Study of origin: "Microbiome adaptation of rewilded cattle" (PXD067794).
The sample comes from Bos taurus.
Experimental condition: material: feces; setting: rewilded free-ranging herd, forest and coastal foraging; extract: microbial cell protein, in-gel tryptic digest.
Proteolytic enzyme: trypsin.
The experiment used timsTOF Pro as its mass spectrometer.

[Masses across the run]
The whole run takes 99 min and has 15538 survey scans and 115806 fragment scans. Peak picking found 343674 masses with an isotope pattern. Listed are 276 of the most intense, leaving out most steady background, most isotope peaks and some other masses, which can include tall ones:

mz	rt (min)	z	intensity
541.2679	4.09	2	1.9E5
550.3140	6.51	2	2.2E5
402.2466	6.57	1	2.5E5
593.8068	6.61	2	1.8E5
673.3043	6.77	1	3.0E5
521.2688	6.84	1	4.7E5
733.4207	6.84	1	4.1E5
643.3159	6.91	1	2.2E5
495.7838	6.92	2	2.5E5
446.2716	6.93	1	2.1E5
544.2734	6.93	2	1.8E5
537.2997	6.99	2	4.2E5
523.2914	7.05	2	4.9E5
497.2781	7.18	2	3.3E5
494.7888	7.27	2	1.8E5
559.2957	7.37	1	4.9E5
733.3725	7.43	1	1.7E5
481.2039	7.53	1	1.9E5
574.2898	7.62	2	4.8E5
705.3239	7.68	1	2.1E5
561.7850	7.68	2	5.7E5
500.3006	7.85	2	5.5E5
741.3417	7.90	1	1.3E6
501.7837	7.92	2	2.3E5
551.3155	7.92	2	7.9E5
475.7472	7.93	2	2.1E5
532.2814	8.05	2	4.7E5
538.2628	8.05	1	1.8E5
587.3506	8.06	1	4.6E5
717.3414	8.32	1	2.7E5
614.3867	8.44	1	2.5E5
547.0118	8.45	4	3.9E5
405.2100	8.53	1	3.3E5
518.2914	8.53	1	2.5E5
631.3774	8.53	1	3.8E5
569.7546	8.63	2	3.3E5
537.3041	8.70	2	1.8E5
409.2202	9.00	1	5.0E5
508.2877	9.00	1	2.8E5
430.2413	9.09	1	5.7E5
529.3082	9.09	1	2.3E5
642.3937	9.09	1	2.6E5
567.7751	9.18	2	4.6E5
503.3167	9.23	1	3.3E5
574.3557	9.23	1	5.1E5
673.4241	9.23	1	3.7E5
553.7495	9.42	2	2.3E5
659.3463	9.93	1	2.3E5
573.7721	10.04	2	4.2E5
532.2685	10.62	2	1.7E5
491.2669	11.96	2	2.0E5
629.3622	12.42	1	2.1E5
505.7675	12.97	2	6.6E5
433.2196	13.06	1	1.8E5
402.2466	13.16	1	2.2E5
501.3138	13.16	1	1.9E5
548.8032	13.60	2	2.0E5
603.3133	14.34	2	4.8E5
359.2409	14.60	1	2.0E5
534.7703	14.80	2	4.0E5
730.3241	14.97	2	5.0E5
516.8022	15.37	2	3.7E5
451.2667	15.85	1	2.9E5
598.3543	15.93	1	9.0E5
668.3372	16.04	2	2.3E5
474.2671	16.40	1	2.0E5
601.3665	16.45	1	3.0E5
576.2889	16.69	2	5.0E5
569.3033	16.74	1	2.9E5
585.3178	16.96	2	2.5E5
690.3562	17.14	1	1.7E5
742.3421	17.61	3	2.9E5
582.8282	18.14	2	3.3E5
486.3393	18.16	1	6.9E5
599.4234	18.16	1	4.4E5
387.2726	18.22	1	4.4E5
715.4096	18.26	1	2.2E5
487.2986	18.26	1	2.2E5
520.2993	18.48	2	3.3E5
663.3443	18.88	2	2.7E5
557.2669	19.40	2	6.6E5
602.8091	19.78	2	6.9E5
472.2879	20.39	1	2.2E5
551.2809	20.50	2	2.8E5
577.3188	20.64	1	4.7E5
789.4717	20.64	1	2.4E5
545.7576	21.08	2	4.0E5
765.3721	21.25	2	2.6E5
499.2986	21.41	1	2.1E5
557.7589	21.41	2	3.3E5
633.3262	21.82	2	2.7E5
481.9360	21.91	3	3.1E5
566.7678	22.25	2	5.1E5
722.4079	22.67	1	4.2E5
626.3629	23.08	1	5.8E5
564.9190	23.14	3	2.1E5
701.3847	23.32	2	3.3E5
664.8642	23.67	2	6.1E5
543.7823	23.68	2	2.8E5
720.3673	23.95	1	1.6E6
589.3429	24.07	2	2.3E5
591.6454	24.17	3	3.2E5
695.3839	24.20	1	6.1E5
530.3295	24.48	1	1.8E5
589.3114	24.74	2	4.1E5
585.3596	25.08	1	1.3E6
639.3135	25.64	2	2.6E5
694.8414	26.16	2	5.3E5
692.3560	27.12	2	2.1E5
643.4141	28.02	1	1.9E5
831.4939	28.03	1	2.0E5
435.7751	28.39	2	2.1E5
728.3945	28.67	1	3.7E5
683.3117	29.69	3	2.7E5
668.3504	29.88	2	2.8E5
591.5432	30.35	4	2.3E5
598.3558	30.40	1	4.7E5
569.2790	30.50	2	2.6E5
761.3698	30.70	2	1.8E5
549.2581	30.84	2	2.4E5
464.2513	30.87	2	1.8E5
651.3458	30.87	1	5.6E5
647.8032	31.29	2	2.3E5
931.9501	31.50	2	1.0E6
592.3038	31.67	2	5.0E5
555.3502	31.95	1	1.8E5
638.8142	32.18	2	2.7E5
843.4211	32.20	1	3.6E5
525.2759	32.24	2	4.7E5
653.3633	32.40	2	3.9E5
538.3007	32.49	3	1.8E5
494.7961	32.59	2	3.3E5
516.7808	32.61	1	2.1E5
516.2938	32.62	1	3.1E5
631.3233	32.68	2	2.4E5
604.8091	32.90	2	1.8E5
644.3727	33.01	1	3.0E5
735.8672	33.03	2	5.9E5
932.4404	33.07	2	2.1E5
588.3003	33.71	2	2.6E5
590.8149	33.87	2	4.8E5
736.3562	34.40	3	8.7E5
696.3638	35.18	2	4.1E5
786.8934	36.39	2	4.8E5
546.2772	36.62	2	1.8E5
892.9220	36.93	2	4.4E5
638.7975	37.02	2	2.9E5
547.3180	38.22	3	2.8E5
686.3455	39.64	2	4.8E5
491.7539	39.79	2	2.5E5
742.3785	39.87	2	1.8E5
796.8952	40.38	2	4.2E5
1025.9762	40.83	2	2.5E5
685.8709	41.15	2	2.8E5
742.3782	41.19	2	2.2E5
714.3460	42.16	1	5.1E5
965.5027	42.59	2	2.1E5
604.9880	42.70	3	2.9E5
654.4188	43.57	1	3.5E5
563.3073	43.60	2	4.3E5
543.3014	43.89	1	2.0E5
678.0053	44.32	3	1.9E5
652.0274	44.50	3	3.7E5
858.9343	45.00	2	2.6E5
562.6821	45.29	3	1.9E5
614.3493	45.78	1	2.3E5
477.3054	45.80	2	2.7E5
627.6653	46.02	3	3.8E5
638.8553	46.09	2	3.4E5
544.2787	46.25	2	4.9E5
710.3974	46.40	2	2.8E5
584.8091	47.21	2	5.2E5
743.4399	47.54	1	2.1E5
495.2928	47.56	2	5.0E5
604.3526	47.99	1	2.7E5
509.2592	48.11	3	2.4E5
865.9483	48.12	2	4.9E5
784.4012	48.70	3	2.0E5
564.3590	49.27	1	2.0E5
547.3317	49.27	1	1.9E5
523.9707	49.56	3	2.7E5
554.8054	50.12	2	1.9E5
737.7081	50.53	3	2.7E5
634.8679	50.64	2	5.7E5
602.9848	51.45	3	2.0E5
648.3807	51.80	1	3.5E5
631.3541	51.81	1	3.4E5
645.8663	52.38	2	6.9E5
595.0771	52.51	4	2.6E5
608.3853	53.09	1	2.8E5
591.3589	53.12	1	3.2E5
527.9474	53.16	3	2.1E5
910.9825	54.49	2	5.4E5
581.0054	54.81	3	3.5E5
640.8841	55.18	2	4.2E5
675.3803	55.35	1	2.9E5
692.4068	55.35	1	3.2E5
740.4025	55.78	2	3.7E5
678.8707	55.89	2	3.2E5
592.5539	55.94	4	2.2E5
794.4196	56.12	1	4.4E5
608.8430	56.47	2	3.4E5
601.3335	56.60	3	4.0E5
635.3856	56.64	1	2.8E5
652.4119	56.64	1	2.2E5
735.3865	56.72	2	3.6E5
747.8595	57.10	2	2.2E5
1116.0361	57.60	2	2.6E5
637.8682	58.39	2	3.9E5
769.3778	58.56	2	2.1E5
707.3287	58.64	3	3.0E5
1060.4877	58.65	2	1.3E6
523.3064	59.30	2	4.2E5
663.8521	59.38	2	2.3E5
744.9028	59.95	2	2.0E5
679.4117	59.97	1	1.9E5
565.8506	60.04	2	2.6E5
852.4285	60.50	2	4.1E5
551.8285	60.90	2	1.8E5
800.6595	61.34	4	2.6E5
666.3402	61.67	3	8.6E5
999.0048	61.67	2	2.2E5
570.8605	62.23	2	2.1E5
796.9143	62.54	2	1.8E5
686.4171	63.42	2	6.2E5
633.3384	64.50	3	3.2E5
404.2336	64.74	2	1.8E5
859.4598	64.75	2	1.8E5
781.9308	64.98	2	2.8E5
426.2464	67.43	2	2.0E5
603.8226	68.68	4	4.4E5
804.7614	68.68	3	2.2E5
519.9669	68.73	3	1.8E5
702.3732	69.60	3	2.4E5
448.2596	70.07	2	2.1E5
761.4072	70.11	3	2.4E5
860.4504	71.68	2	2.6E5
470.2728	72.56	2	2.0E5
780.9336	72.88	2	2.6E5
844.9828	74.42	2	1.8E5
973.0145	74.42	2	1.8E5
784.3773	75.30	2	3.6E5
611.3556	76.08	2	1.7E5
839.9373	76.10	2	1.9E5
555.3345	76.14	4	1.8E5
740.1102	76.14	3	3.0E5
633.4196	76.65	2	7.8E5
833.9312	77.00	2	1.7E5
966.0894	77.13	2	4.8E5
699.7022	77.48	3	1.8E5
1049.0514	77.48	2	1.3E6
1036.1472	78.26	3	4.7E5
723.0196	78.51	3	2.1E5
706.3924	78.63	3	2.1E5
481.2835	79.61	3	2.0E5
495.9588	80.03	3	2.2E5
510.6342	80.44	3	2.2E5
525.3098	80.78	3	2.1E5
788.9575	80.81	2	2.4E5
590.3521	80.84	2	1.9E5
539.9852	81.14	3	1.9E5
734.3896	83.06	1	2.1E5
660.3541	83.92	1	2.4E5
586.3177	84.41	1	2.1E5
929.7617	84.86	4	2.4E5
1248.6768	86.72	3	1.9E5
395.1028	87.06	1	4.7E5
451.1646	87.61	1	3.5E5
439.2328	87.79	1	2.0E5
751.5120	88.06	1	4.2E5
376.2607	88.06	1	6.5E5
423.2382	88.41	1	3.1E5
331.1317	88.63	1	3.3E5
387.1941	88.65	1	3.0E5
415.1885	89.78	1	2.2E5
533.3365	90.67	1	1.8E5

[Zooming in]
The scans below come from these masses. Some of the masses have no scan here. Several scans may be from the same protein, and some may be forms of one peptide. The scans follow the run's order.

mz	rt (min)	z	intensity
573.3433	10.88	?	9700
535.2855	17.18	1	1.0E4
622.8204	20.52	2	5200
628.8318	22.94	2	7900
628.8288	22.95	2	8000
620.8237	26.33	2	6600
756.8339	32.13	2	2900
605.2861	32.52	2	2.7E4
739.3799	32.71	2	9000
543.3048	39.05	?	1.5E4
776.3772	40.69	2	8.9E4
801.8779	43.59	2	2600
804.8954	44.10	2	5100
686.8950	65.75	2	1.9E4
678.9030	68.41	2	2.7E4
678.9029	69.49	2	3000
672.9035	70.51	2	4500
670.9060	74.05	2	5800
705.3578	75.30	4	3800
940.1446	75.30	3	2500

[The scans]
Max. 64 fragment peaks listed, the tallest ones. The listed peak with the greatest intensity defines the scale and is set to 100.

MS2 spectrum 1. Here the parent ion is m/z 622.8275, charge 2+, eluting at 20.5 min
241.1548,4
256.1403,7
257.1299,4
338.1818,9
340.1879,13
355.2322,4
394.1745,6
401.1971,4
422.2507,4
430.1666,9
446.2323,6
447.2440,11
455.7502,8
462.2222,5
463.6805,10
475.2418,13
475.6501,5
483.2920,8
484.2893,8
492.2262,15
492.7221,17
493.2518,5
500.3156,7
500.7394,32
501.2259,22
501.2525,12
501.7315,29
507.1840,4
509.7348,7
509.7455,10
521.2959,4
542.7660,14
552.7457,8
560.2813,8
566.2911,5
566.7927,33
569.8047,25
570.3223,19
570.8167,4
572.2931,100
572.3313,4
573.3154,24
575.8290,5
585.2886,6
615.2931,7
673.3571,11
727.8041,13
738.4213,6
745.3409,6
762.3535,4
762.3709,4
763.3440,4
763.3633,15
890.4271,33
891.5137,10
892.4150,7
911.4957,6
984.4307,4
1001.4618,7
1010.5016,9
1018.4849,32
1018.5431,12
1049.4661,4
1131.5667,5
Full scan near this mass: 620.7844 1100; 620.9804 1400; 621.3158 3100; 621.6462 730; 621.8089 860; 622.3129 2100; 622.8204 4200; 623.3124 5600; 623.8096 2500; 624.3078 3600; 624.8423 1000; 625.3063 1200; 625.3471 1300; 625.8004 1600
Likeliest peptide: IIQQW[+3.9949]PHYR [very likely, 90%]
Assigned peaks: 338.1818 [y2], 355.2322 [b3], 475.2418 [y3], 483.2920 [b4], 509.7455 [y7 2+], 560.2813 [internal IQQW[+3.9949]], 566.2911 [y8 2+], 572.2931 [y4], 745.3409 [y5-NH3], 762.3709 [y5], 890.4271 [y6], 1001.4618 [y7-NH3], 1018.4849 [y7], 1131.5667 [y8]

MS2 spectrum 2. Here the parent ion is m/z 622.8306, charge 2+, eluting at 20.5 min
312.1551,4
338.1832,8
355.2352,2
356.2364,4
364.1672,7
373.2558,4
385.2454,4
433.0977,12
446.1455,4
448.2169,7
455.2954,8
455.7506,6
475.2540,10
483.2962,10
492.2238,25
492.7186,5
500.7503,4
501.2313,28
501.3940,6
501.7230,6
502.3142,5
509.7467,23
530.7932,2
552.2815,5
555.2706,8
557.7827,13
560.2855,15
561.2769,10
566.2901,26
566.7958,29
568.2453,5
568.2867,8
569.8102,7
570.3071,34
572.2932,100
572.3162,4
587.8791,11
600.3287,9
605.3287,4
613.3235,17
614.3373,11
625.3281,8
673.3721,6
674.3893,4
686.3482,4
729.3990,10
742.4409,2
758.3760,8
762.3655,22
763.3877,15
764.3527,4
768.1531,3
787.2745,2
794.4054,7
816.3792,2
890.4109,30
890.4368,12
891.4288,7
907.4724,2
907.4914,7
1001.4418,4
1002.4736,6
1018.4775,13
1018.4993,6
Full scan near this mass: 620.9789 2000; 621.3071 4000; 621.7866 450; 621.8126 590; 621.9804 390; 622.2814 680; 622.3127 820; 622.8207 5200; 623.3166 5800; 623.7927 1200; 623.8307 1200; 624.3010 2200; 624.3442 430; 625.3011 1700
The same precursor as scan 1 and at about the same time. Shared peaks include scan 1's b4, y2, y4, y5, y6, y7, y7 2+ and y8 2+.
Likeliest peptide: IIQQW[+3.9949]PHYR [very likely, 90%]
Assigned peaks: 338.1832 [y2], 355.2352 [b3], 455.2954 [a4], 483.2962 [b4], 501.2313 [y7-NH3 2+], 509.7467 [y7 2+], 555.2706 [y4-NH3], 557.7827 [y8-NH3 2+], 560.2855 [internal IQQW[+3.9949]], 566.2901 [y8 2+], 566.7958 [y8 2+ iso1], 572.2932 [y4], 673.3721 [b5], 762.3655 [y5], 890.4368 [y6], 907.4724 [b7], 1001.4418 [y7-NH3], 1018.4775 [y7]

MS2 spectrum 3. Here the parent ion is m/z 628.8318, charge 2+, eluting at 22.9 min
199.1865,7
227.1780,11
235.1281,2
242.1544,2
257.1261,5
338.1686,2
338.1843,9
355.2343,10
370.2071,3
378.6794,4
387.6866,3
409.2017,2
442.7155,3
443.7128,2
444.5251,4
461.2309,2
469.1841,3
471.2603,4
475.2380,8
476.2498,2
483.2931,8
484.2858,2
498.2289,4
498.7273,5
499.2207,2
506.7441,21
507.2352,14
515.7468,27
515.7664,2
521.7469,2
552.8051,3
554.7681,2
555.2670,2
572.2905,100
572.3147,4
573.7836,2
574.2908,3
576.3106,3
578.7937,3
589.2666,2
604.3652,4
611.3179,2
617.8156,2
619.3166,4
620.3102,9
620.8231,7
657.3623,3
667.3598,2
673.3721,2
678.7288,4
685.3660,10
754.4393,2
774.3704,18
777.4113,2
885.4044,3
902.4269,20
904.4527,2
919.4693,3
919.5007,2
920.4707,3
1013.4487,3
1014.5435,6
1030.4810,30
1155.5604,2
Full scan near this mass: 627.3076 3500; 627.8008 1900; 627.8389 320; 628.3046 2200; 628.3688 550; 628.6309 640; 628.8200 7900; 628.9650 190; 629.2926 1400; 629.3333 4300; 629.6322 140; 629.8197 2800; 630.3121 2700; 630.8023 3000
Compared with scan 2, this peptide measures about 12.00 Da heavier. Shared peaks include that scan's b3, b4, y2 and y4. Moved by the same mass: scan 2's b5 to 685.3660, b7 to 919.4693, y5 to 774.3704, y6 to 902.4269, y7 to 1030.4810.
Likeliest peptide: IIQQW[+15.9949]PHYR [very likely, 90%]
Assigned peaks: 227.1780 [b2], 257.1261 [internal QQ], 338.1843 [y2], 355.2343 [b3], 370.2071 [internal IQQ], 387.6866 [y5 2+], 475.2380 [y3], 483.2931 [b4], 507.2352 [y7-NH3 2+], 515.7468 [y7 2+], 555.2670 [y4-NH3], 572.2905 [y4], 620.3102 [p-NH3 2+], 667.3598 [b5-H2O], 685.3660 [b5], 774.3704 [y5], 885.4044 [y6-NH3], 902.4269 [y6], 919.4693 [b7], 920.4707 [b7 iso1], 1013.4487 [y7-NH3], 1030.4810 [y7]

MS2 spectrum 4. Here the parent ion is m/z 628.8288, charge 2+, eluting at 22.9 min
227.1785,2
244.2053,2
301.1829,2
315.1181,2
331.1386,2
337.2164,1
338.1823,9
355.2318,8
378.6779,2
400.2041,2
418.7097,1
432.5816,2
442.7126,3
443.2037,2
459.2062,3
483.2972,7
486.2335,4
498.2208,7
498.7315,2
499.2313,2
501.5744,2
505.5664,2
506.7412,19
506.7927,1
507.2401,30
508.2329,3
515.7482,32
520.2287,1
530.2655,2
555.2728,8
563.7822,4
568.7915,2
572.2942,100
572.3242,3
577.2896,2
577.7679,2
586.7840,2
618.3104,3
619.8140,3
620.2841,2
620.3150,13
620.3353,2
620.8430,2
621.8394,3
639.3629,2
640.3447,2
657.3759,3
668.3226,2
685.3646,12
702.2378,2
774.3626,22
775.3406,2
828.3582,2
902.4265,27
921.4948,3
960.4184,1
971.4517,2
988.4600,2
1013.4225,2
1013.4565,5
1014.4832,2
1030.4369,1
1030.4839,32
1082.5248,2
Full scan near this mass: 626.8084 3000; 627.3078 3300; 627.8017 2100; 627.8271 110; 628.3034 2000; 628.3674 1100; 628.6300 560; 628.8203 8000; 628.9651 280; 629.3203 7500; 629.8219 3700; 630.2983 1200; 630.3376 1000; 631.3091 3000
The same precursor as scan 3 and at about the same time. Recurring here: scan 3's b4, b5, y2, y4, y5, y6, y7 and y7 2+.
Likeliest peptide: IIQQW[+15.9949]PHYR [very likely, 90%]
Assigned peaks: 227.1785 [b2], 331.1386 [internal QW[+15.9949]], 338.1823 [y2], 355.2318 [b3], 443.2037 [y6-NH3 2+], 483.2972 [b4], 507.2401 [y7-NH3 2+], 515.7482 [y7 2+], 555.2728 [y4-NH3], 563.7822 [y8-NH3 2+], 572.2942 [y4], 619.8140 [p-H2O 2+], 620.3150 [p-NH3 2+], 657.3759 [a5], 685.3646 [b5], 774.3626 [y5], 902.4265 [y6], 1013.4565 [y7-NH3], 1030.4839 [y7], 1082.5248 [b8]

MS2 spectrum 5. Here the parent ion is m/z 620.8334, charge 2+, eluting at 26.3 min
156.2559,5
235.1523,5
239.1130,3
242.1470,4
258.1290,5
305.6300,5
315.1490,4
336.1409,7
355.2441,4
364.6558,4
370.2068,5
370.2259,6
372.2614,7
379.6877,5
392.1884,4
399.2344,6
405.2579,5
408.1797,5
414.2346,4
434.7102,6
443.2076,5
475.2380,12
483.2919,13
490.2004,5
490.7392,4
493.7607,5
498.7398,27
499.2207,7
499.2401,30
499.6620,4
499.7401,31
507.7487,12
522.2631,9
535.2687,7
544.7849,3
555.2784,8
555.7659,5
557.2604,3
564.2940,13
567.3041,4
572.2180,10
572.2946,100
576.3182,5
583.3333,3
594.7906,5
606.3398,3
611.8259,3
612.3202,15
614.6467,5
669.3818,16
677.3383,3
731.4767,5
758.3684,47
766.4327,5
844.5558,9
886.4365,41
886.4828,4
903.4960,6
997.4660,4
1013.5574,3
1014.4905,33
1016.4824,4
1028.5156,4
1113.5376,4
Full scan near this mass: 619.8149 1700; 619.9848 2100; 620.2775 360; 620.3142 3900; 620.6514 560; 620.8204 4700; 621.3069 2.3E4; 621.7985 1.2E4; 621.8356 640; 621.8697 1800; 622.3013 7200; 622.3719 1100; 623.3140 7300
Compared with scan 1, this peptide measures about 3.99 Da lighter. Shared peaks include scan 1's b4, y3 and y4. Moved by the same mass, divided by the ion's charge: that scan's y5 to 758.3684, y6 to 886.4365, y7 to 1014.4905, y7 2+ to 507.7487, y8 2+ to 564.2940.
Likeliest peptide: IIQQWPHYR [near certain, 99%]
Assigned peaks: 370.2068 [internal IQQ], 379.6877 [y5 2+], 443.2076 [internal QQW], 475.2380 [y3], 483.2919 [b4], 499.2401 [y7-NH3 2+], 499.7401 [y7-NH3 2+ iso1], 507.7487 [y7 2+], 555.2784 [y4-NH3], 564.2940 [y8 2+], 572.2946 [y4], 611.8259 [p-H2O 2+], 612.3202 [p-NH3 2+], 669.3818 [b5], 758.3684 [y5], 766.4327 [b6], 886.4365 [y6], 903.4960 [b7], 997.4660 [y7-NH3], 1014.4905 [y7]

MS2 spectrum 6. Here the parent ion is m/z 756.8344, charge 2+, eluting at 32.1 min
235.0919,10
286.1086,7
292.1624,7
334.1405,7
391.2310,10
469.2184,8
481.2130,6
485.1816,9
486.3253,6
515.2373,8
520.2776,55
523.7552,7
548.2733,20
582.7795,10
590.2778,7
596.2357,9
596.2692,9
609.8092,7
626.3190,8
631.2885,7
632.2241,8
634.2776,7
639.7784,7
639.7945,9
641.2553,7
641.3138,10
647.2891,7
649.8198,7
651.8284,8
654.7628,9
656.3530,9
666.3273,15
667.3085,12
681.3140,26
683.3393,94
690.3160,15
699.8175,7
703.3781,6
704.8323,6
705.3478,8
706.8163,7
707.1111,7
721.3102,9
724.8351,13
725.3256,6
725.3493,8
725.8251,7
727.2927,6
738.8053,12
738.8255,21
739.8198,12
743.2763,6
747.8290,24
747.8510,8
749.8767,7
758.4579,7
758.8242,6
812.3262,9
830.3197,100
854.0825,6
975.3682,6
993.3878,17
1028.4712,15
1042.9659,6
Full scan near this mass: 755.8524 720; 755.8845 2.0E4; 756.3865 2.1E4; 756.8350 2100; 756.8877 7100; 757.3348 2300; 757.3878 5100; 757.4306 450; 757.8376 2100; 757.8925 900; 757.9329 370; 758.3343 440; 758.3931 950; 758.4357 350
Likeliest peptide: YKVEYPTM[+15.9949]YSTD [near certain, 98%]
Assigned peaks: 235.0919 [y2], 292.1624 [b2], 391.2310 [b3], 485.1816 [y4], 520.2776 [b4], 596.2357 [internal PTM[+15.9949]YS], 596.2692 [b9 2+], 631.2885 [b10-NH3 2+], 632.2241 [y5], 639.7945 [b10 2+], 681.3140 [b11-H2O 2+], 683.3393 [b5], 690.3160 [b11 2+], 724.8351 [p-CH4SO 2+], 747.8290 [p-H2O 2+], 812.3262 [y7-H2O], 830.3197 [y7], 975.3682 [y8-H2O], 993.3878 [y8], 1028.4712 [b8]

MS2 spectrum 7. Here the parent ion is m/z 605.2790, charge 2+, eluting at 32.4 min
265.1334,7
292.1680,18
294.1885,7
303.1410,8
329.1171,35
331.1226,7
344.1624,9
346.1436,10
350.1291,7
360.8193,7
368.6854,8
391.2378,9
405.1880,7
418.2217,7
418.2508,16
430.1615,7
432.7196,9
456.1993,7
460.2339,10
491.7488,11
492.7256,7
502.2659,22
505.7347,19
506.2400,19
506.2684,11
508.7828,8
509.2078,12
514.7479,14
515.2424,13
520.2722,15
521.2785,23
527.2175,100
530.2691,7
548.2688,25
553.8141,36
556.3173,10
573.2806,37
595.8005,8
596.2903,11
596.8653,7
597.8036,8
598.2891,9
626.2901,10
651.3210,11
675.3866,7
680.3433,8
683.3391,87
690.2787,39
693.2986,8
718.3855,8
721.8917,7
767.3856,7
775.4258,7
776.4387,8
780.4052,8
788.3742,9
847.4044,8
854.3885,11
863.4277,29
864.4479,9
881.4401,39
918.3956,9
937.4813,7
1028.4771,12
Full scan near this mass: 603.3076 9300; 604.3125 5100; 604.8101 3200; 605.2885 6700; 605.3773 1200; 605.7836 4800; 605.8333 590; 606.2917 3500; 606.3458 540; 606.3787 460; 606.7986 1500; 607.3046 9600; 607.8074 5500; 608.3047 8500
Compared with scan 6, this peptide measures about 303.11 Da lighter. Recurring here: that scan's b2, b3, b4, b5 and b8. Moved by the same mass: scan 6's y5 to 329.1171 (y2 here), y7 to 527.2175 (y4 here), y8 to 690.2787 (y5 here).
Likeliest peptide: YKVEYPTM[+15.9949]Y [near certain, 99%]
Assigned peaks: 292.1680 [b2], 329.1171 [y2], 346.1436 [internal PTM[+15.9949]], 391.2378 [b3], 430.1615 [y3], 502.2659 [b4-H2O], 505.7347 [b8-H2O 2+], 506.2400 [b8-H2O 2+ iso1], 509.2078 [y4-H2O], 514.7479 [b8 2+], 515.2424 [y8-NH3 2+], 520.2722 [b4], 527.2175 [y4], 573.2806 [p-CH4SO 2+], 683.3391 [b5], 690.2787 [y5], 780.4052 [b6], 854.3885 [y7-CH4SO], 863.4277 [b7-H2O], 881.4401 [b7], 918.3956 [y7], 1028.4771 [b8]

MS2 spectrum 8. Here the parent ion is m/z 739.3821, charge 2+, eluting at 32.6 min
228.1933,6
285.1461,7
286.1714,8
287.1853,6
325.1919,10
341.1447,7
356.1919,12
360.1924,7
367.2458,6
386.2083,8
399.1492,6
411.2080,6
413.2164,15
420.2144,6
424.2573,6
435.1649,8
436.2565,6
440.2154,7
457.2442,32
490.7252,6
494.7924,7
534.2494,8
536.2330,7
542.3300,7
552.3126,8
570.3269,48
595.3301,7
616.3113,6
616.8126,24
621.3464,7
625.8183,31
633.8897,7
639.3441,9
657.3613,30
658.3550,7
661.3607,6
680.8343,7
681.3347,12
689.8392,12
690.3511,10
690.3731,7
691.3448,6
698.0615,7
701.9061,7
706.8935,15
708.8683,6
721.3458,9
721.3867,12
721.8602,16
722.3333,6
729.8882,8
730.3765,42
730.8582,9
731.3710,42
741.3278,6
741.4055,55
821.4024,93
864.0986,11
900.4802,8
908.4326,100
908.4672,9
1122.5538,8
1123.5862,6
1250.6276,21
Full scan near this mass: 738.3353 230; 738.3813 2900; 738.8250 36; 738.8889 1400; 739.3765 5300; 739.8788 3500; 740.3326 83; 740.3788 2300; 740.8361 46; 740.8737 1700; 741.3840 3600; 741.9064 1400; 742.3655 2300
Likeliest peptide: VQQTLSPGDELYK [near certain, 99%]
Assigned peaks: 356.1919 [b3], 399.1492 [internal PGDE], 411.2080 [y7 2+], 440.2154 [b4-NH3], 457.2442 [b4], 542.3300 [a5], 552.3126 [y4], 570.3269 [b5], 616.8126 [y11-H2O 2+], 625.8183 [y11 2+], 639.3441 [b6-H2O], 657.3613 [b6], 680.8343 [y12-H2O 2+], 681.3347 [y12-NH3 2+], 689.8392 [y12 2+], 730.3765 [p-H2O 2+], 730.8582 [p-NH3 2+], 821.4024 [y7], 908.4326 [y8], 1122.5538 [y10], 1250.6276 [y11]

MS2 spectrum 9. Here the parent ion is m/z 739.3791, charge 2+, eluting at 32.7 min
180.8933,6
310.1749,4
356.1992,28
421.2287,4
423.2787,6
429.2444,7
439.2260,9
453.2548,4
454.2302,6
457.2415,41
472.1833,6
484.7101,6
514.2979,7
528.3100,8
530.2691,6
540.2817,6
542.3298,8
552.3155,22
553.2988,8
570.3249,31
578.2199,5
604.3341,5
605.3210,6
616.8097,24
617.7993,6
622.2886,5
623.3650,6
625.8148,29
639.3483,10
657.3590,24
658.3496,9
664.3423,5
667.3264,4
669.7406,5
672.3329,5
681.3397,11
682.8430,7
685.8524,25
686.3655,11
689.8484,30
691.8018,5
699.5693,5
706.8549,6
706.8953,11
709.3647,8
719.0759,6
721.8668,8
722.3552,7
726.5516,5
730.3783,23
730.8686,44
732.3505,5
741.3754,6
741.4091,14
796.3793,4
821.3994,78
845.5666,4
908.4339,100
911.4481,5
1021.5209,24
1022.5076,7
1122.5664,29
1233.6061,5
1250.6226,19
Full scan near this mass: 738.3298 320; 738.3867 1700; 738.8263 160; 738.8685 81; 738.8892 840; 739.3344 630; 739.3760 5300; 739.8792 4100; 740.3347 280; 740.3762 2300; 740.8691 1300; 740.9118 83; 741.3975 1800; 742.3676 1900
Same precursor as scan 8 and at about the same time. Recurring here: scan 8's b5, b6, y7, y8, y10, y11, y11 2+ and y12 2+.
Likeliest peptide: VQQTLSPGDELYK [near certain, 99%]
Assigned peaks: 310.1749 [y2], 356.1992 [b3], 429.2444 [a4], 439.2260 [b4-H2O], 457.2415 [b4], 542.3298 [a5], 552.3155 [b5-H2O], 553.2988 [b5-NH3], 570.3249 [b5], 616.8097 [y11-H2O 2+], 625.8148 [y11 2+], 639.3483 [b6-H2O], 657.3590 [b6], 667.3264 [y5], 681.3397 [y12-NH3 2+], 689.8484 [y12 2+], 730.3783 [p-H2O 2+], 730.8686 [p-NH3 2+], 821.3994 [y7], 908.4339 [y8], 1021.5209 [y9], 1122.5664 [y10], 1233.6061 [y11-NH3], 1250.6226 [y11]

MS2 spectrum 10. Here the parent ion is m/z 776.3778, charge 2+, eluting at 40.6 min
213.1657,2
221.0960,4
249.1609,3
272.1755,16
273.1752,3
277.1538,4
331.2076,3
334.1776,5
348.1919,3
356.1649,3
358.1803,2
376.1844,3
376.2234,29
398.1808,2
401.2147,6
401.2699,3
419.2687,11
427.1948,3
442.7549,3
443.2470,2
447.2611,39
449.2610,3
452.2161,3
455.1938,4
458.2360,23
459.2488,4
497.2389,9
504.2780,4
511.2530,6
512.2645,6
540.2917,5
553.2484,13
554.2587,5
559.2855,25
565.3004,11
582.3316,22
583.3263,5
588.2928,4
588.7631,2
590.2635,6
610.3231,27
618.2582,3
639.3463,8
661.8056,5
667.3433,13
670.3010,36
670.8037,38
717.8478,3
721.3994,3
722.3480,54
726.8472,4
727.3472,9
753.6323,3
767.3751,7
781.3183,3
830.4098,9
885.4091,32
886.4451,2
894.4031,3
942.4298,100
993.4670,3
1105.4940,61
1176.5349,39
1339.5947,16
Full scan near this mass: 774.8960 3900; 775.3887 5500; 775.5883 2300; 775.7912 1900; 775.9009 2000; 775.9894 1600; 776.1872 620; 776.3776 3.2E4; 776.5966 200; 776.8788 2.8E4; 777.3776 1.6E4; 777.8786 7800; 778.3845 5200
Likeliest peptide: VLYAYGYYTGEPR [near certain, 99%]
Assigned peaks: 249.1609 [internal LY-CO], 272.1755 [y2], 277.1538 [internal LY], 348.1919 [internal LYA], 376.2234 [b3], 401.2147 [y3], 419.2687 [a4], 447.2611 [b4], 455.1938 [internal YAYG], 458.2360 [y4], 511.2530 [internal LYAY], 553.2484 [y9 2+], 559.2855 [y5], 582.3316 [a5], 588.7631 [y10 2+], 610.3231 [b5], 639.3463 [a6], 667.3433 [b6], 670.3010 [y11 2+], 670.8037 [y11 2+ iso1], 722.3480 [y6], 726.8472 [y12 2+], 767.3751 [p-H2O 2+], 830.4098 [b7], 885.4091 [y7], 942.4298 [y8], 993.4670 [b8], 1105.4940 [y9], 1176.5349 [y10], 1339.5947 [y11]

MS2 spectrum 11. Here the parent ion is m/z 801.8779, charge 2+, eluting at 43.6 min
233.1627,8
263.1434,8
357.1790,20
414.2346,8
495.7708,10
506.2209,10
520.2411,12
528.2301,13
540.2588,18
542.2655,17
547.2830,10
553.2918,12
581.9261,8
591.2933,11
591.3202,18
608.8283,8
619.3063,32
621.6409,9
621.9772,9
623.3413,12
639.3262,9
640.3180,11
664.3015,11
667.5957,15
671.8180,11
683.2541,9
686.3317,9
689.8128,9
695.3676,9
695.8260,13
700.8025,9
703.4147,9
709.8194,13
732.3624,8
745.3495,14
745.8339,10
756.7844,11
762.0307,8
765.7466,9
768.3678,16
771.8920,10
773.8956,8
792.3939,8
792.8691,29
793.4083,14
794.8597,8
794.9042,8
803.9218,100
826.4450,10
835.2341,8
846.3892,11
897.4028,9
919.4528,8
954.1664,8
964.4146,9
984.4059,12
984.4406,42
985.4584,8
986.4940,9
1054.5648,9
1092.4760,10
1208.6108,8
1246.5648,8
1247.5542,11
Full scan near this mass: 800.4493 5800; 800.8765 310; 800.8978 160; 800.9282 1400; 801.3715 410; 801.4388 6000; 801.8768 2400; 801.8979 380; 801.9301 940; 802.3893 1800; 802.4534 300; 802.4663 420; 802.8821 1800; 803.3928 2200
Likeliest peptide: IAGDYVSEEVW[+15.9949]YR [likely, 70%]; alternatively something else [long shot, 30%]
Assigned peaks: 357.1790 [b4], 520.2411 [b5], 540.2588 [y3], 542.2655 [y8 2+], 619.3063 [b6], 639.3262 [y4], 700.8025 [y11-H2O 2+], 709.8194 [y11 2+], 768.3678 [y5], 792.8691 [p-H2O 2+], 897.4028 [y6], 964.4146 [b9], 984.4406 [y7], 1246.5648 [y9], 1247.5542 [b11-H2O]

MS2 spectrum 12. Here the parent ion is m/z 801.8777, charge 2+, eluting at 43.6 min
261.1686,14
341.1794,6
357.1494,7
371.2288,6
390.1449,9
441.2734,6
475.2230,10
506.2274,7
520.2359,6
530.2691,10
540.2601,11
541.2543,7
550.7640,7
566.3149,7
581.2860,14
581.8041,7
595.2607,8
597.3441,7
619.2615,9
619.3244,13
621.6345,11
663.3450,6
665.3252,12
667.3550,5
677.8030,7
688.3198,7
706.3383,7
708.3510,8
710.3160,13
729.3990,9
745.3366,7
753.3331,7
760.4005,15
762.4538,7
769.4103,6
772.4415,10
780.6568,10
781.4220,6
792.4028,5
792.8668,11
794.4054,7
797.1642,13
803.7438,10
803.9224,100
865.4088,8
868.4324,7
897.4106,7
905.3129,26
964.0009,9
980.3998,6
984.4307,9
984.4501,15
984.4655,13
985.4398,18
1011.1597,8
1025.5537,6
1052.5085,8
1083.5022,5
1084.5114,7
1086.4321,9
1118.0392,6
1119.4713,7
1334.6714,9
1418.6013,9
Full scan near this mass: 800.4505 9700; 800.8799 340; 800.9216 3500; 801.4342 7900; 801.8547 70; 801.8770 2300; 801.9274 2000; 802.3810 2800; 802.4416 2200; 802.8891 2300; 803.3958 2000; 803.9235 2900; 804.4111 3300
Likeliest peptide: IAGDYVSEEVW[+15.9949]YR [toss-up, 40%]; alternatively something else [toss-up, 60%]
Assigned peaks: 520.2359 [b5], 540.2601 [y3], 688.3198 [b7-H2O], 706.3383 [b7], 745.3366 [y12 2+], 792.8668 [p-H2O 2+], 897.4106 [y6], 984.4501 [y7], 1083.5022 [y8], 1084.5114 [y8 iso1], 1418.6013 [y11]

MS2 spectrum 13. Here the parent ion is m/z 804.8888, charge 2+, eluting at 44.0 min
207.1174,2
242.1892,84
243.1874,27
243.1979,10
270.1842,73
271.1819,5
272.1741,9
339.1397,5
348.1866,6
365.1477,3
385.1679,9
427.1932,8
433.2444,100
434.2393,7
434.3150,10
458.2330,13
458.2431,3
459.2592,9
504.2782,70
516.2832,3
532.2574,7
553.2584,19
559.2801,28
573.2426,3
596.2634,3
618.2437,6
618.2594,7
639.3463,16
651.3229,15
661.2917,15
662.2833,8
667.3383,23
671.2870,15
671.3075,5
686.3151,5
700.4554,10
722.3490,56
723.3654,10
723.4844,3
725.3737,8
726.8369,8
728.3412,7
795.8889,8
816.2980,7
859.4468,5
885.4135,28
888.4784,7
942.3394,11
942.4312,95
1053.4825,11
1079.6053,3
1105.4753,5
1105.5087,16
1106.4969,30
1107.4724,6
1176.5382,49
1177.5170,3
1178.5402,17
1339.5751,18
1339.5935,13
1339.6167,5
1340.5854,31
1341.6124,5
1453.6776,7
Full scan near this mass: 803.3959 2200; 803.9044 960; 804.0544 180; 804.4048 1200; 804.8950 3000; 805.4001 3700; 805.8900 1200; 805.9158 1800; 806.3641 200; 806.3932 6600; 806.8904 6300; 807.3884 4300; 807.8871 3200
Compared with scan 10, the neutral mass is about 57.02 Da heavier. Recurring here: scan 10's y6, y7, y8, y9, y9 2+, y10, y11 and y12 2+. Moved by the same mass: that scan's b3 to 433.2444, b4 to 504.2782, b5 to 667.3383.
Likeliest peptide: [+57.0215]-VLYAYGYYTGEPR [very likely, 90%]
Assigned peaks: 242.1892 [a2], 270.1842 [b2], 272.1741 [y2], 433.2444 [b3], 458.2330 [y4], 504.2782 [b4], 553.2584 [y9 2+], 559.2801 [y5], 639.3463 [a5], 661.2917 [y11-H2O 2+], 667.3383 [b5], 722.3490 [y6], 726.8369 [y12 2+], 795.8889 [p-H2O 2+], 885.4135 [y7], 942.4312 [y8], 1105.5087 [y9], 1176.5382 [y10], 1339.5935 [y11]

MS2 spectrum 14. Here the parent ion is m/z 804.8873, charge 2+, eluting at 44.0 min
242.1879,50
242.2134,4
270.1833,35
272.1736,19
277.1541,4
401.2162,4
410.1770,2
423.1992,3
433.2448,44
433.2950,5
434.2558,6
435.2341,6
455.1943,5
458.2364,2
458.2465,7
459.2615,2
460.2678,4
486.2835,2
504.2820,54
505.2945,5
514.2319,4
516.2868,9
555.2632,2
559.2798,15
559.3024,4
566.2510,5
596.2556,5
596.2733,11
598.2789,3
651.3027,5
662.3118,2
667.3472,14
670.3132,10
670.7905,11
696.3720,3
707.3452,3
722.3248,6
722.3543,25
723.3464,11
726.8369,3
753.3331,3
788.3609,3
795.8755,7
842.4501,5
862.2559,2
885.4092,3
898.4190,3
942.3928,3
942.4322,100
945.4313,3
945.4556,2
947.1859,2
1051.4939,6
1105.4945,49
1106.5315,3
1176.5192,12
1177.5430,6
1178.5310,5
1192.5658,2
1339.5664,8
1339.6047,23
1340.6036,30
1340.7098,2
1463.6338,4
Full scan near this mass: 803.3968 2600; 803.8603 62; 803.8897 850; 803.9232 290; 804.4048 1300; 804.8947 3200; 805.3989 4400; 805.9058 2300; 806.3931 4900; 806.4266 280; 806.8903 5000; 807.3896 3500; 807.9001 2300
The same precursor as scan 13 and at about the same time. The peaks in common include that scan's y5, y6, y7, y8, y9, y10, y11 and y12 2+.
Likeliest peptide: [+57.0215]-VLYAYGYYTGEPR [very likely, 85%]; alternatively something else [long shot, 15%]
Assigned peaks: 242.1879 [a2], 270.1833 [b2], 272.1736 [y2], 277.1541 [internal LY], 401.2162 [y3], 433.2448 [b3], 455.1943 [internal YAYG], 458.2364 [y4], 504.2820 [b4], 559.2798 [y5], 667.3472 [b5], 670.3132 [y11 2+], 722.3543 [y6], 726.8369 [y12 2+], 795.8755 [p-H2O 2+], 885.4092 [y7], 942.4322 [y8], 1105.4945 [y9], 1176.5192 [y10], 1339.6047 [y11], 1340.6036 [y11 iso1]

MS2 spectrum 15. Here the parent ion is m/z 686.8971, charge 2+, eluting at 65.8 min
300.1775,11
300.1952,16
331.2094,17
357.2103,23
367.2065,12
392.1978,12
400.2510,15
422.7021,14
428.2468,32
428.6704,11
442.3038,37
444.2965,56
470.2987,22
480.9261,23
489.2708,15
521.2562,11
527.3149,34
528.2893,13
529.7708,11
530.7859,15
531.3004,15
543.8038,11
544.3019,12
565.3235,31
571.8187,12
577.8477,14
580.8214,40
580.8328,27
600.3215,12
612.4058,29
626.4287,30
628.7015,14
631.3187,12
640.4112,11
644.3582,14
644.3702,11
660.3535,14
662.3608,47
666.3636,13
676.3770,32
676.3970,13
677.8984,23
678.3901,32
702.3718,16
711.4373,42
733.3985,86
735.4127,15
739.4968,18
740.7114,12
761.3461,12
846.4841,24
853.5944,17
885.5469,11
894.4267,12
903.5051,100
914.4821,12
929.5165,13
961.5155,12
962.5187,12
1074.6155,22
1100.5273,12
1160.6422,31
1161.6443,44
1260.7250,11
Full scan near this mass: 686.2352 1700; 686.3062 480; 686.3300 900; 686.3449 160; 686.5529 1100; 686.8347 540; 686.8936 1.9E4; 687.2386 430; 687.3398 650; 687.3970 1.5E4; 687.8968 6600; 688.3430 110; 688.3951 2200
Likeliest peptide: IVSGLGLAW[+31.9898]IVGR [very likely, 90%]
Assigned peaks: 300.1952 [b3], 331.2094 [y3], 357.2103 [b4], 367.2065 [y6 2+], 442.3038 [a5], 444.2965 [y4], 470.2987 [b5], 527.3149 [b6], 571.8187 [y11-H2O 2+], 580.8214 [y11 2+], 612.4058 [a7], 640.4112 [b7], 662.3608 [y5], 677.8984 [p-H2O 2+], 678.3901 [p-NH3 2+], 711.4373 [b8], 733.3985 [y6], 846.4841 [y7], 903.5051 [y8], 929.5165 [b9], 1160.6422 [y11], 1161.6443 [y11 iso1]

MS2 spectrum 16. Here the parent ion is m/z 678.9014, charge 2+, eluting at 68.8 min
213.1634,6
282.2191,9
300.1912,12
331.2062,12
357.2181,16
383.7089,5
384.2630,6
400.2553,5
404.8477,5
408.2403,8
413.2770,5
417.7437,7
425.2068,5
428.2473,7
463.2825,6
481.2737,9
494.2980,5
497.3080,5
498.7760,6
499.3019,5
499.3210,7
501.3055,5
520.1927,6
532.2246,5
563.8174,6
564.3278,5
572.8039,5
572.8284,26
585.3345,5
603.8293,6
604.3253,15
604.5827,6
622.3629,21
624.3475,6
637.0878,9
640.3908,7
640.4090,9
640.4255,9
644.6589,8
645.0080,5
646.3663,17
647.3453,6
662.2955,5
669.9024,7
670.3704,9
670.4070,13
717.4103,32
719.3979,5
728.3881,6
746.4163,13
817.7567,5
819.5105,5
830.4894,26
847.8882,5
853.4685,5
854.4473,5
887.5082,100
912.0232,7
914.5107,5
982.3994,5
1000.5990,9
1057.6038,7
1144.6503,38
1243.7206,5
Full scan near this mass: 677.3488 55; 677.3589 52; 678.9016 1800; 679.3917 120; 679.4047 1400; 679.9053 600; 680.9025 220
Against scan 15, this peptide measures about 15.99 Da lighter. The peaks in common include that scan's b3, b4, b7 and y3. Moved by the same mass: scan 15's y5 to 646.3663, y6 to 717.4103, y7 to 830.4894, y8 to 887.5082, y11 to 1144.6503.
Likeliest peptide: IVSGLGLAW[+15.9949]IVGR [likely, 70%]; alternatively something else [long shot, 30%]
Assigned peaks: 213.1634 [b2], 300.1912 [b3], 331.2062 [y3], 357.2181 [b4], 563.8174 [y11-H2O 2+], 572.8284 [y11 2+], 622.3629 [y12 2+], 640.4090 [b7], 646.3663 [y5], 669.9024 [p-H2O 2+], 717.4103 [y6], 830.4894 [y7], 887.5082 [y8], 1000.5990 [y9], 1057.6038 [y10], 1144.6503 [y11], 1243.7206 [y12]

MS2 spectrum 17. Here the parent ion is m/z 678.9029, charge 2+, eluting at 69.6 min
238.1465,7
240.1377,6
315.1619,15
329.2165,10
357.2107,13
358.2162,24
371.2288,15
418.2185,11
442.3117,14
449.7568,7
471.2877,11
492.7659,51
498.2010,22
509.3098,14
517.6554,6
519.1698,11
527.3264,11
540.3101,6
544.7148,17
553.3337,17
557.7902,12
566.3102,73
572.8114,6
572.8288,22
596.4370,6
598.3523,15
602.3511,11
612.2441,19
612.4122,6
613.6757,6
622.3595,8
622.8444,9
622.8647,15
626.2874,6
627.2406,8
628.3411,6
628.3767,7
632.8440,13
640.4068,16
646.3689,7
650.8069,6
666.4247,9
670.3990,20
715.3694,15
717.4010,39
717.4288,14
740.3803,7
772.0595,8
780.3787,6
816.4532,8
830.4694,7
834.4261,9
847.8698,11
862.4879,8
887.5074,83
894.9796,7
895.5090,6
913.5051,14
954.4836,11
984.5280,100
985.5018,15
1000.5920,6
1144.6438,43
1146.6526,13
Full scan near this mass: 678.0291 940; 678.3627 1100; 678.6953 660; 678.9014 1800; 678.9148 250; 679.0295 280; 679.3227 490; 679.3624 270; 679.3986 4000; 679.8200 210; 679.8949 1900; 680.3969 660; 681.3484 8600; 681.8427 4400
Compared with scan 15, this peptide measures about 15.99 Da lighter. The peaks in common include scan 15's b4, b6 and b7. Moved by the same mass, divided by the ion's charge: scan 15's y5 to 646.3689, y6 to 717.4010, y8 to 887.5074, y11 to 1144.6438, y11 2+ to 572.8288.
Likeliest peptide: IVSGLGLAW[+15.9949]IVGR [very likely, 85%]; alternatively something else [long shot, 15%]
Assigned peaks: 329.2165 [a4], 357.2107 [b4], 509.3098 [b6-H2O], 527.3264 [b6], 572.8288 [y11 2+], 622.3595 [y12 2+], 640.4068 [b7], 646.3689 [y5], 670.3990 [p-NH3 2+], 717.4010 [y6], 887.5074 [y8], 895.5090 [b9-H2O], 913.5051 [b9], 1000.5920 [y9], 1144.6438 [y11]

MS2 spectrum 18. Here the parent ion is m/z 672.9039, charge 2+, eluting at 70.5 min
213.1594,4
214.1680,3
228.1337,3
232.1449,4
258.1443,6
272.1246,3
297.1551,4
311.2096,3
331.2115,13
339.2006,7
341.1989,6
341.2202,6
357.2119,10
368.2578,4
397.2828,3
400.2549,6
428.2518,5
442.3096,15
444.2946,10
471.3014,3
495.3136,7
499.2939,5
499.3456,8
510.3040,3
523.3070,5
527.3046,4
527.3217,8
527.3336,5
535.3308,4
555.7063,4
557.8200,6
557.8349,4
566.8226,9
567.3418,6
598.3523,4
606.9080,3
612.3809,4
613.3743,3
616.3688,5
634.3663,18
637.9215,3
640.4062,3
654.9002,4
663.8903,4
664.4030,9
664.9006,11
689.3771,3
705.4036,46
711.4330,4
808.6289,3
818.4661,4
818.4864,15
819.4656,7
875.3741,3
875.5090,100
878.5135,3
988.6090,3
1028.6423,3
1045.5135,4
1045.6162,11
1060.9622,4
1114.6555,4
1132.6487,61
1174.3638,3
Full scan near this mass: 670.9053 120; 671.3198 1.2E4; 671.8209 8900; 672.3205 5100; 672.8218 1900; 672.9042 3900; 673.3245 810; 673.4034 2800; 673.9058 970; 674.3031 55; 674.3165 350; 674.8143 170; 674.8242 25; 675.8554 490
Compared with scan 17, the neutral mass is about 12.00 Da lighter. Recurring here: that scan's b4, b6 and b7. Moved by the same mass: that scan's y5 to 634.3663, y6 to 705.4036, y8 to 875.5090, y9 to 988.6090, y11 to 1132.6487.
Likeliest peptide: IVSGLGLAW[+3.9949]IVGR [very likely, 90%]
Assigned peaks: 213.1594 [b2], 228.1337 [internal GLG], 232.1449 [y2], 258.1443 [internal SGL], 331.2115 [y3], 339.2006 [b4-H2O], 341.2202 [internal GLGL], 357.2119 [b4], 444.2946 [y4], 523.3070 [y10 2+], 527.3217 [b6], 557.8200 [y11-H2O 2+], 566.8226 [y11 2+], 616.3688 [y12 2+], 634.3663 [y5], 640.4062 [b7], 663.8903 [p-H2O 2+], 664.4030 [p-NH3 2+], 664.9006 [p-NH3 2+ iso1], 705.4036 [y6], 711.4330 [b8], 818.4864 [y7], 875.5090 [y8], 988.6090 [y9], 1045.6162 [y10], 1114.6555 [y11-H2O], 1132.6487 [y11]

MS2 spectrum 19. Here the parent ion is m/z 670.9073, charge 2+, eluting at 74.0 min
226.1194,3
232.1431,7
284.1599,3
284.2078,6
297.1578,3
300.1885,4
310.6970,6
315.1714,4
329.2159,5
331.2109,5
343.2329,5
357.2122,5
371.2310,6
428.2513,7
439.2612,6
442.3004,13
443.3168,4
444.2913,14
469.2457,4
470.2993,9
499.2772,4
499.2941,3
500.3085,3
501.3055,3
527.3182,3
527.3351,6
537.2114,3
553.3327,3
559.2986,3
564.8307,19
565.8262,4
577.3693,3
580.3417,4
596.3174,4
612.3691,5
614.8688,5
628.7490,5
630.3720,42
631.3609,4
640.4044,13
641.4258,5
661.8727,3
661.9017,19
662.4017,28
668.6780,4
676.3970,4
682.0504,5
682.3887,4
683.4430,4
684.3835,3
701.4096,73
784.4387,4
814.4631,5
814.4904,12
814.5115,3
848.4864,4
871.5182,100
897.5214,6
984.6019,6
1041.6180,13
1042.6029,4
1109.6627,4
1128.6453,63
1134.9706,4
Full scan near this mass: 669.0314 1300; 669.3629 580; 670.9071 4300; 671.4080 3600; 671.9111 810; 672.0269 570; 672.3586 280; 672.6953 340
Relative to scan 18, the neutral mass is about 3.99 Da lighter. The peaks in common include that scan's b4, b6, b7, y2, y3 and y4. Shifted by that mass: scan 18's y5 to 630.3720, y6 to 701.4096, y7 to 814.4904, y8 to 871.5182, y9 to 984.6019.
Likeliest peptide: IVSGLGLAWIVGR [near certain, 99%]
Assigned peaks: 232.1431 [y2], 300.1885 [b3], 329.2159 [a4], 331.2109 [y3], 357.2122 [b4], 442.3004 [a5], 444.2913 [y4], 470.2993 [b5], 527.3182 [b6], 564.8307 [y11 2+], 630.3720 [y5], 640.4044 [b7], 661.9017 [p-H2O 2+], 662.4017 [p-NH3 2+], 684.3835 [y6-NH3], 701.4096 [y6], 814.4904 [y7], 871.5182 [y8], 897.5214 [b9], 984.6019 [y9], 1041.6180 [y10], 1109.6627 [b11], 1128.6453 [y11]

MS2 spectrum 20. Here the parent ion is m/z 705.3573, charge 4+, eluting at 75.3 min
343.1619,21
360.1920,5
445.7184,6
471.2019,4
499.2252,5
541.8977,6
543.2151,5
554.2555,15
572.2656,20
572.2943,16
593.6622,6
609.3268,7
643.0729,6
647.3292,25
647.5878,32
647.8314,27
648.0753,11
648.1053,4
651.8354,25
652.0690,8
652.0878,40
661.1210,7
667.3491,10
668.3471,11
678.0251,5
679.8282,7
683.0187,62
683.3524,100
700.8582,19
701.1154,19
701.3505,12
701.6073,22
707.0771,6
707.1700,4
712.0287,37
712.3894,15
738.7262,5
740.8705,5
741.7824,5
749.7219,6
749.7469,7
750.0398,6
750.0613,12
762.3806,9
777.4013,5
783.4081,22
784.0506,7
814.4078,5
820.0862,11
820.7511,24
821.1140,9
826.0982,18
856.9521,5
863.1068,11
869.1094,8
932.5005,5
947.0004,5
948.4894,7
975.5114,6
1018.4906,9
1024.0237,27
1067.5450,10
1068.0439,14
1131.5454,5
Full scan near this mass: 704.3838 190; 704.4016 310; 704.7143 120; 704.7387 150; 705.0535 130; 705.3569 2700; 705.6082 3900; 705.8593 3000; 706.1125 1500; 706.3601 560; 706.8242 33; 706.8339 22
Against scan 2, the neutral mass is about 1573.75 Da heavier. The peaks in common include scan 2's y4, y5 and y7.
Likeliest peptide: DVQQTLSPGDELYKIIQQW[+3.9949]PHYR [very likely, 90%]
Assigned peaks: 343.1619 [b3], 445.7184 [y6 2+], 554.2555 [b5-H2O], 572.2656 [b5], 572.2943 [y4], 651.8354 [y21 4+], 652.0878 [y21 4+ iso1], 667.3491 [b6-H2O], 683.0187 [y16 3+], 683.3524 [y16 3+ iso1], 700.8582 [p-H2O 4+], 701.1154 [p-NH3 4+], 712.0287 [y17 3+], 749.7219 [y18 3+], 750.0613 [y18 3+ iso1], 762.3806 [y5], 783.4081 [y19 3+], 826.0982 [y20 3+], 947.0004 [y14 2+], 975.5114 [y15 2+], 1018.4906 [y7], 1024.0237 [y16 2+], 1067.5450 [y17 2+], 1068.0439 [y17 2+ iso1]

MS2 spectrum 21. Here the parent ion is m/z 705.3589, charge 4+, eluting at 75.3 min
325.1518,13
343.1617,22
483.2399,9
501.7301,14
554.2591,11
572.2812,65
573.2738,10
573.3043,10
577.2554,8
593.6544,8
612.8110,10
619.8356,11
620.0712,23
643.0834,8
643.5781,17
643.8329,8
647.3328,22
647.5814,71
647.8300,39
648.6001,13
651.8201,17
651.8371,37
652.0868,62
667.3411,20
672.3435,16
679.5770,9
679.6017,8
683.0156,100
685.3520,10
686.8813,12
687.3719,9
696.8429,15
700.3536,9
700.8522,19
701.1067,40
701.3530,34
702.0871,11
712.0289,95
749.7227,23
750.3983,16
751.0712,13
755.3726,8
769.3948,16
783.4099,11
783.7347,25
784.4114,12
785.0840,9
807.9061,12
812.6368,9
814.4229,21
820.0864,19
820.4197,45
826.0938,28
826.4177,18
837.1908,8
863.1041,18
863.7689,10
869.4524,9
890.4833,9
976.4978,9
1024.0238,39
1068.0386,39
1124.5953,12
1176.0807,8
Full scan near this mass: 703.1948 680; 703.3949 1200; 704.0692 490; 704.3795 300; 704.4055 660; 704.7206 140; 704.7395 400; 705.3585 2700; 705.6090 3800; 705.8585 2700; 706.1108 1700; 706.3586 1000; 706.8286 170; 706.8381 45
Likeliest peptide: DVQQTLSPGDELYKIIQQW[+3.9949]PHYR [long shot, 35%]; alternatively something else [likely, 65%]
Assigned peaks: 325.1518 [b3-H2O], 343.1617 [b3], 554.2591 [b5-H2O], 651.8371 [y21 4+], 652.0868 [y21 4+ iso1], 667.3411 [b6-H2O], 683.0156 [y16 3+], 685.3520 [b6], 686.8813 [y10 2+], 700.8522 [p-H2O 4+], 701.1067 [p-NH3 4+], 701.3530 [p-NH3 4+ iso1], 712.0289 [y17 3+], 749.7227 [y18 3+], 783.4099 [y19 3+], 826.0938 [y20 3+], 1024.0238 [y16 2+]

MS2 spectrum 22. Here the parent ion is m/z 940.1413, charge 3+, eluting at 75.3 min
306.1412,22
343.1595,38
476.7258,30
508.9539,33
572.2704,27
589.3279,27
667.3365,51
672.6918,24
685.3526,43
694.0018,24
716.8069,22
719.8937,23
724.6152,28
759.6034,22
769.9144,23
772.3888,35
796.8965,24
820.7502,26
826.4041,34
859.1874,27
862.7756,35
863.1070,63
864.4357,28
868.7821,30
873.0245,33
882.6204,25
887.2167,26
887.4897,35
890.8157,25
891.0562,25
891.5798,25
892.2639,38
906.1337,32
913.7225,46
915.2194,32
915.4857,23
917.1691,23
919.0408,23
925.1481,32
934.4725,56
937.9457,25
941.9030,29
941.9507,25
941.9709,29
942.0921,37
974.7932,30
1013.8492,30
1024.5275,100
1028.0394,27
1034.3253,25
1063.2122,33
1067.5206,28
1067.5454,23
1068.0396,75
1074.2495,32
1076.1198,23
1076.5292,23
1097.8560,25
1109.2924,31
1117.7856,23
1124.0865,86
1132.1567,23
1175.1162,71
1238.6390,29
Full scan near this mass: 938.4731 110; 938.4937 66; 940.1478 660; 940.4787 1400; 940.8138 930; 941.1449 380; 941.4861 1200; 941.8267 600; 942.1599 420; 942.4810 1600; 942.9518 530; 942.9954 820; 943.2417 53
Likeliest peptide: no reliable match

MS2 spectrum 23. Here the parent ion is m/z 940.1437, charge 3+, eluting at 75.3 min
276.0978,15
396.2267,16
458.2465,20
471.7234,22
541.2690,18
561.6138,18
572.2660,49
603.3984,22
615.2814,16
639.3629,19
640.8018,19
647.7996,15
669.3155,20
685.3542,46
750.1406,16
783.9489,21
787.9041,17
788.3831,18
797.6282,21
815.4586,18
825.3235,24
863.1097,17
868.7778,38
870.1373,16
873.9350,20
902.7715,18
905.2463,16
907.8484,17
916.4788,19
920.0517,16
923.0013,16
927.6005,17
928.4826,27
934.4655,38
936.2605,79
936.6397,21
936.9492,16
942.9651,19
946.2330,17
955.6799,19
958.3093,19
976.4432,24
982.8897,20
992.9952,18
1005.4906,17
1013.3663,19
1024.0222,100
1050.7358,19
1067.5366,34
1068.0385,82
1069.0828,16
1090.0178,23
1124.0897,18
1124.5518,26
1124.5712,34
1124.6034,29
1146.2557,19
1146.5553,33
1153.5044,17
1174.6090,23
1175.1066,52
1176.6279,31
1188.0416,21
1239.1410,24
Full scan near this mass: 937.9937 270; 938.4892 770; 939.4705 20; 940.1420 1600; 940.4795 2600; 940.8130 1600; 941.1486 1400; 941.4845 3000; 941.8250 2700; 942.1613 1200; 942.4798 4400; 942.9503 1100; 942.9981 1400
Likeliest peptide: DVQQTLSPGDELYKIIQQW[+3.9949]PHYR [long shot, 25%]; alternatively something else [likely, 75%]
Assigned peaks: 572.2660 [b5], 685.3542 [b6], 787.9041 [b14 2+], 868.7778 [y21 3+], 934.4655 [p-NH3 3+], 1024.0222 [y16 2+], 1067.5366 [y17 2+], 1068.0385 [y17 2+ iso1], 1124.0897 [b19 2+], 1153.5044 [b11-NH3], 1174.6090 [y19 2+], 1175.1066 [y19 2+ iso1]

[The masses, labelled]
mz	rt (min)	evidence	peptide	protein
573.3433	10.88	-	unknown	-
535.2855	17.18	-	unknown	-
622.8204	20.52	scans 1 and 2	IIQQW[+3.9949]PHYR	PGLYRP1
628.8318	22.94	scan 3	IIQQW[+15.9949]PHYR	PGLYRP1
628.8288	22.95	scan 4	IIQQW[+15.9949]PHYR	PGLYRP1
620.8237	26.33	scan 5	IIQQWPHYR	PGLYRP1
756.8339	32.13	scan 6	YKVEYPTM[+15.9949]YSTD	MGST3
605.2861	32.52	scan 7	YKVEYPTM[+15.9949]Y	MGST3
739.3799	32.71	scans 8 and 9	VQQTLSPGDELYK	PGLYRP1
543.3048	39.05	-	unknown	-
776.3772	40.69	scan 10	VLYAYGYYTGEPR	MGST3
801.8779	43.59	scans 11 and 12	IAGDYVSEEVW[+15.9949]YR (uncertain)	AP2A2, if the peptide is right
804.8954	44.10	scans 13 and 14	[+57.0215]-VLYAYGYYTGEPR	MGST3
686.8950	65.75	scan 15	IVSGLGLAW[+31.9898]IVGR	MGST3
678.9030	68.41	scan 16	IVSGLGLAW[+15.9949]IVGR (uncertain)	MGST3, if the peptide is right
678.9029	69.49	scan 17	IVSGLGLAW[+15.9949]IVGR	MGST3
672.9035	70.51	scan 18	IVSGLGLAW[+3.9949]IVGR	MGST3
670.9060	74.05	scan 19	IVSGLGLAWIVGR	MGST3
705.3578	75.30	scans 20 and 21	DVQQTLSPGDELYKIIQQW[+3.9949]PHYR	PGLYRP1
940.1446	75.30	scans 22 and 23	DVQQTLSPGDELYKIIQQW[+3.9949]PHYR (only a guess)	PGLYRP1, if the peptide is right

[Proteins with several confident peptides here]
- Scans 1, 2, 3, 4, 5, 8, 9 and 20: 3 peptides of Peptidoglycan recognition protein 1 (PGLYRP1, Q8SPP7). These scans cover residues 166-188 of its 190 residues. Scans 21 and 23 may belong here too.
- Scans 6, 7, 10, 13, 14, 15, 17, 18 and 19: 4 peptides of Glutathione S-transferase 3, mitochondrial (MGST3, Q3T100). These scans cover residues 36-47 and 85-110 of its 152 residues. Scan 16 may belong here too.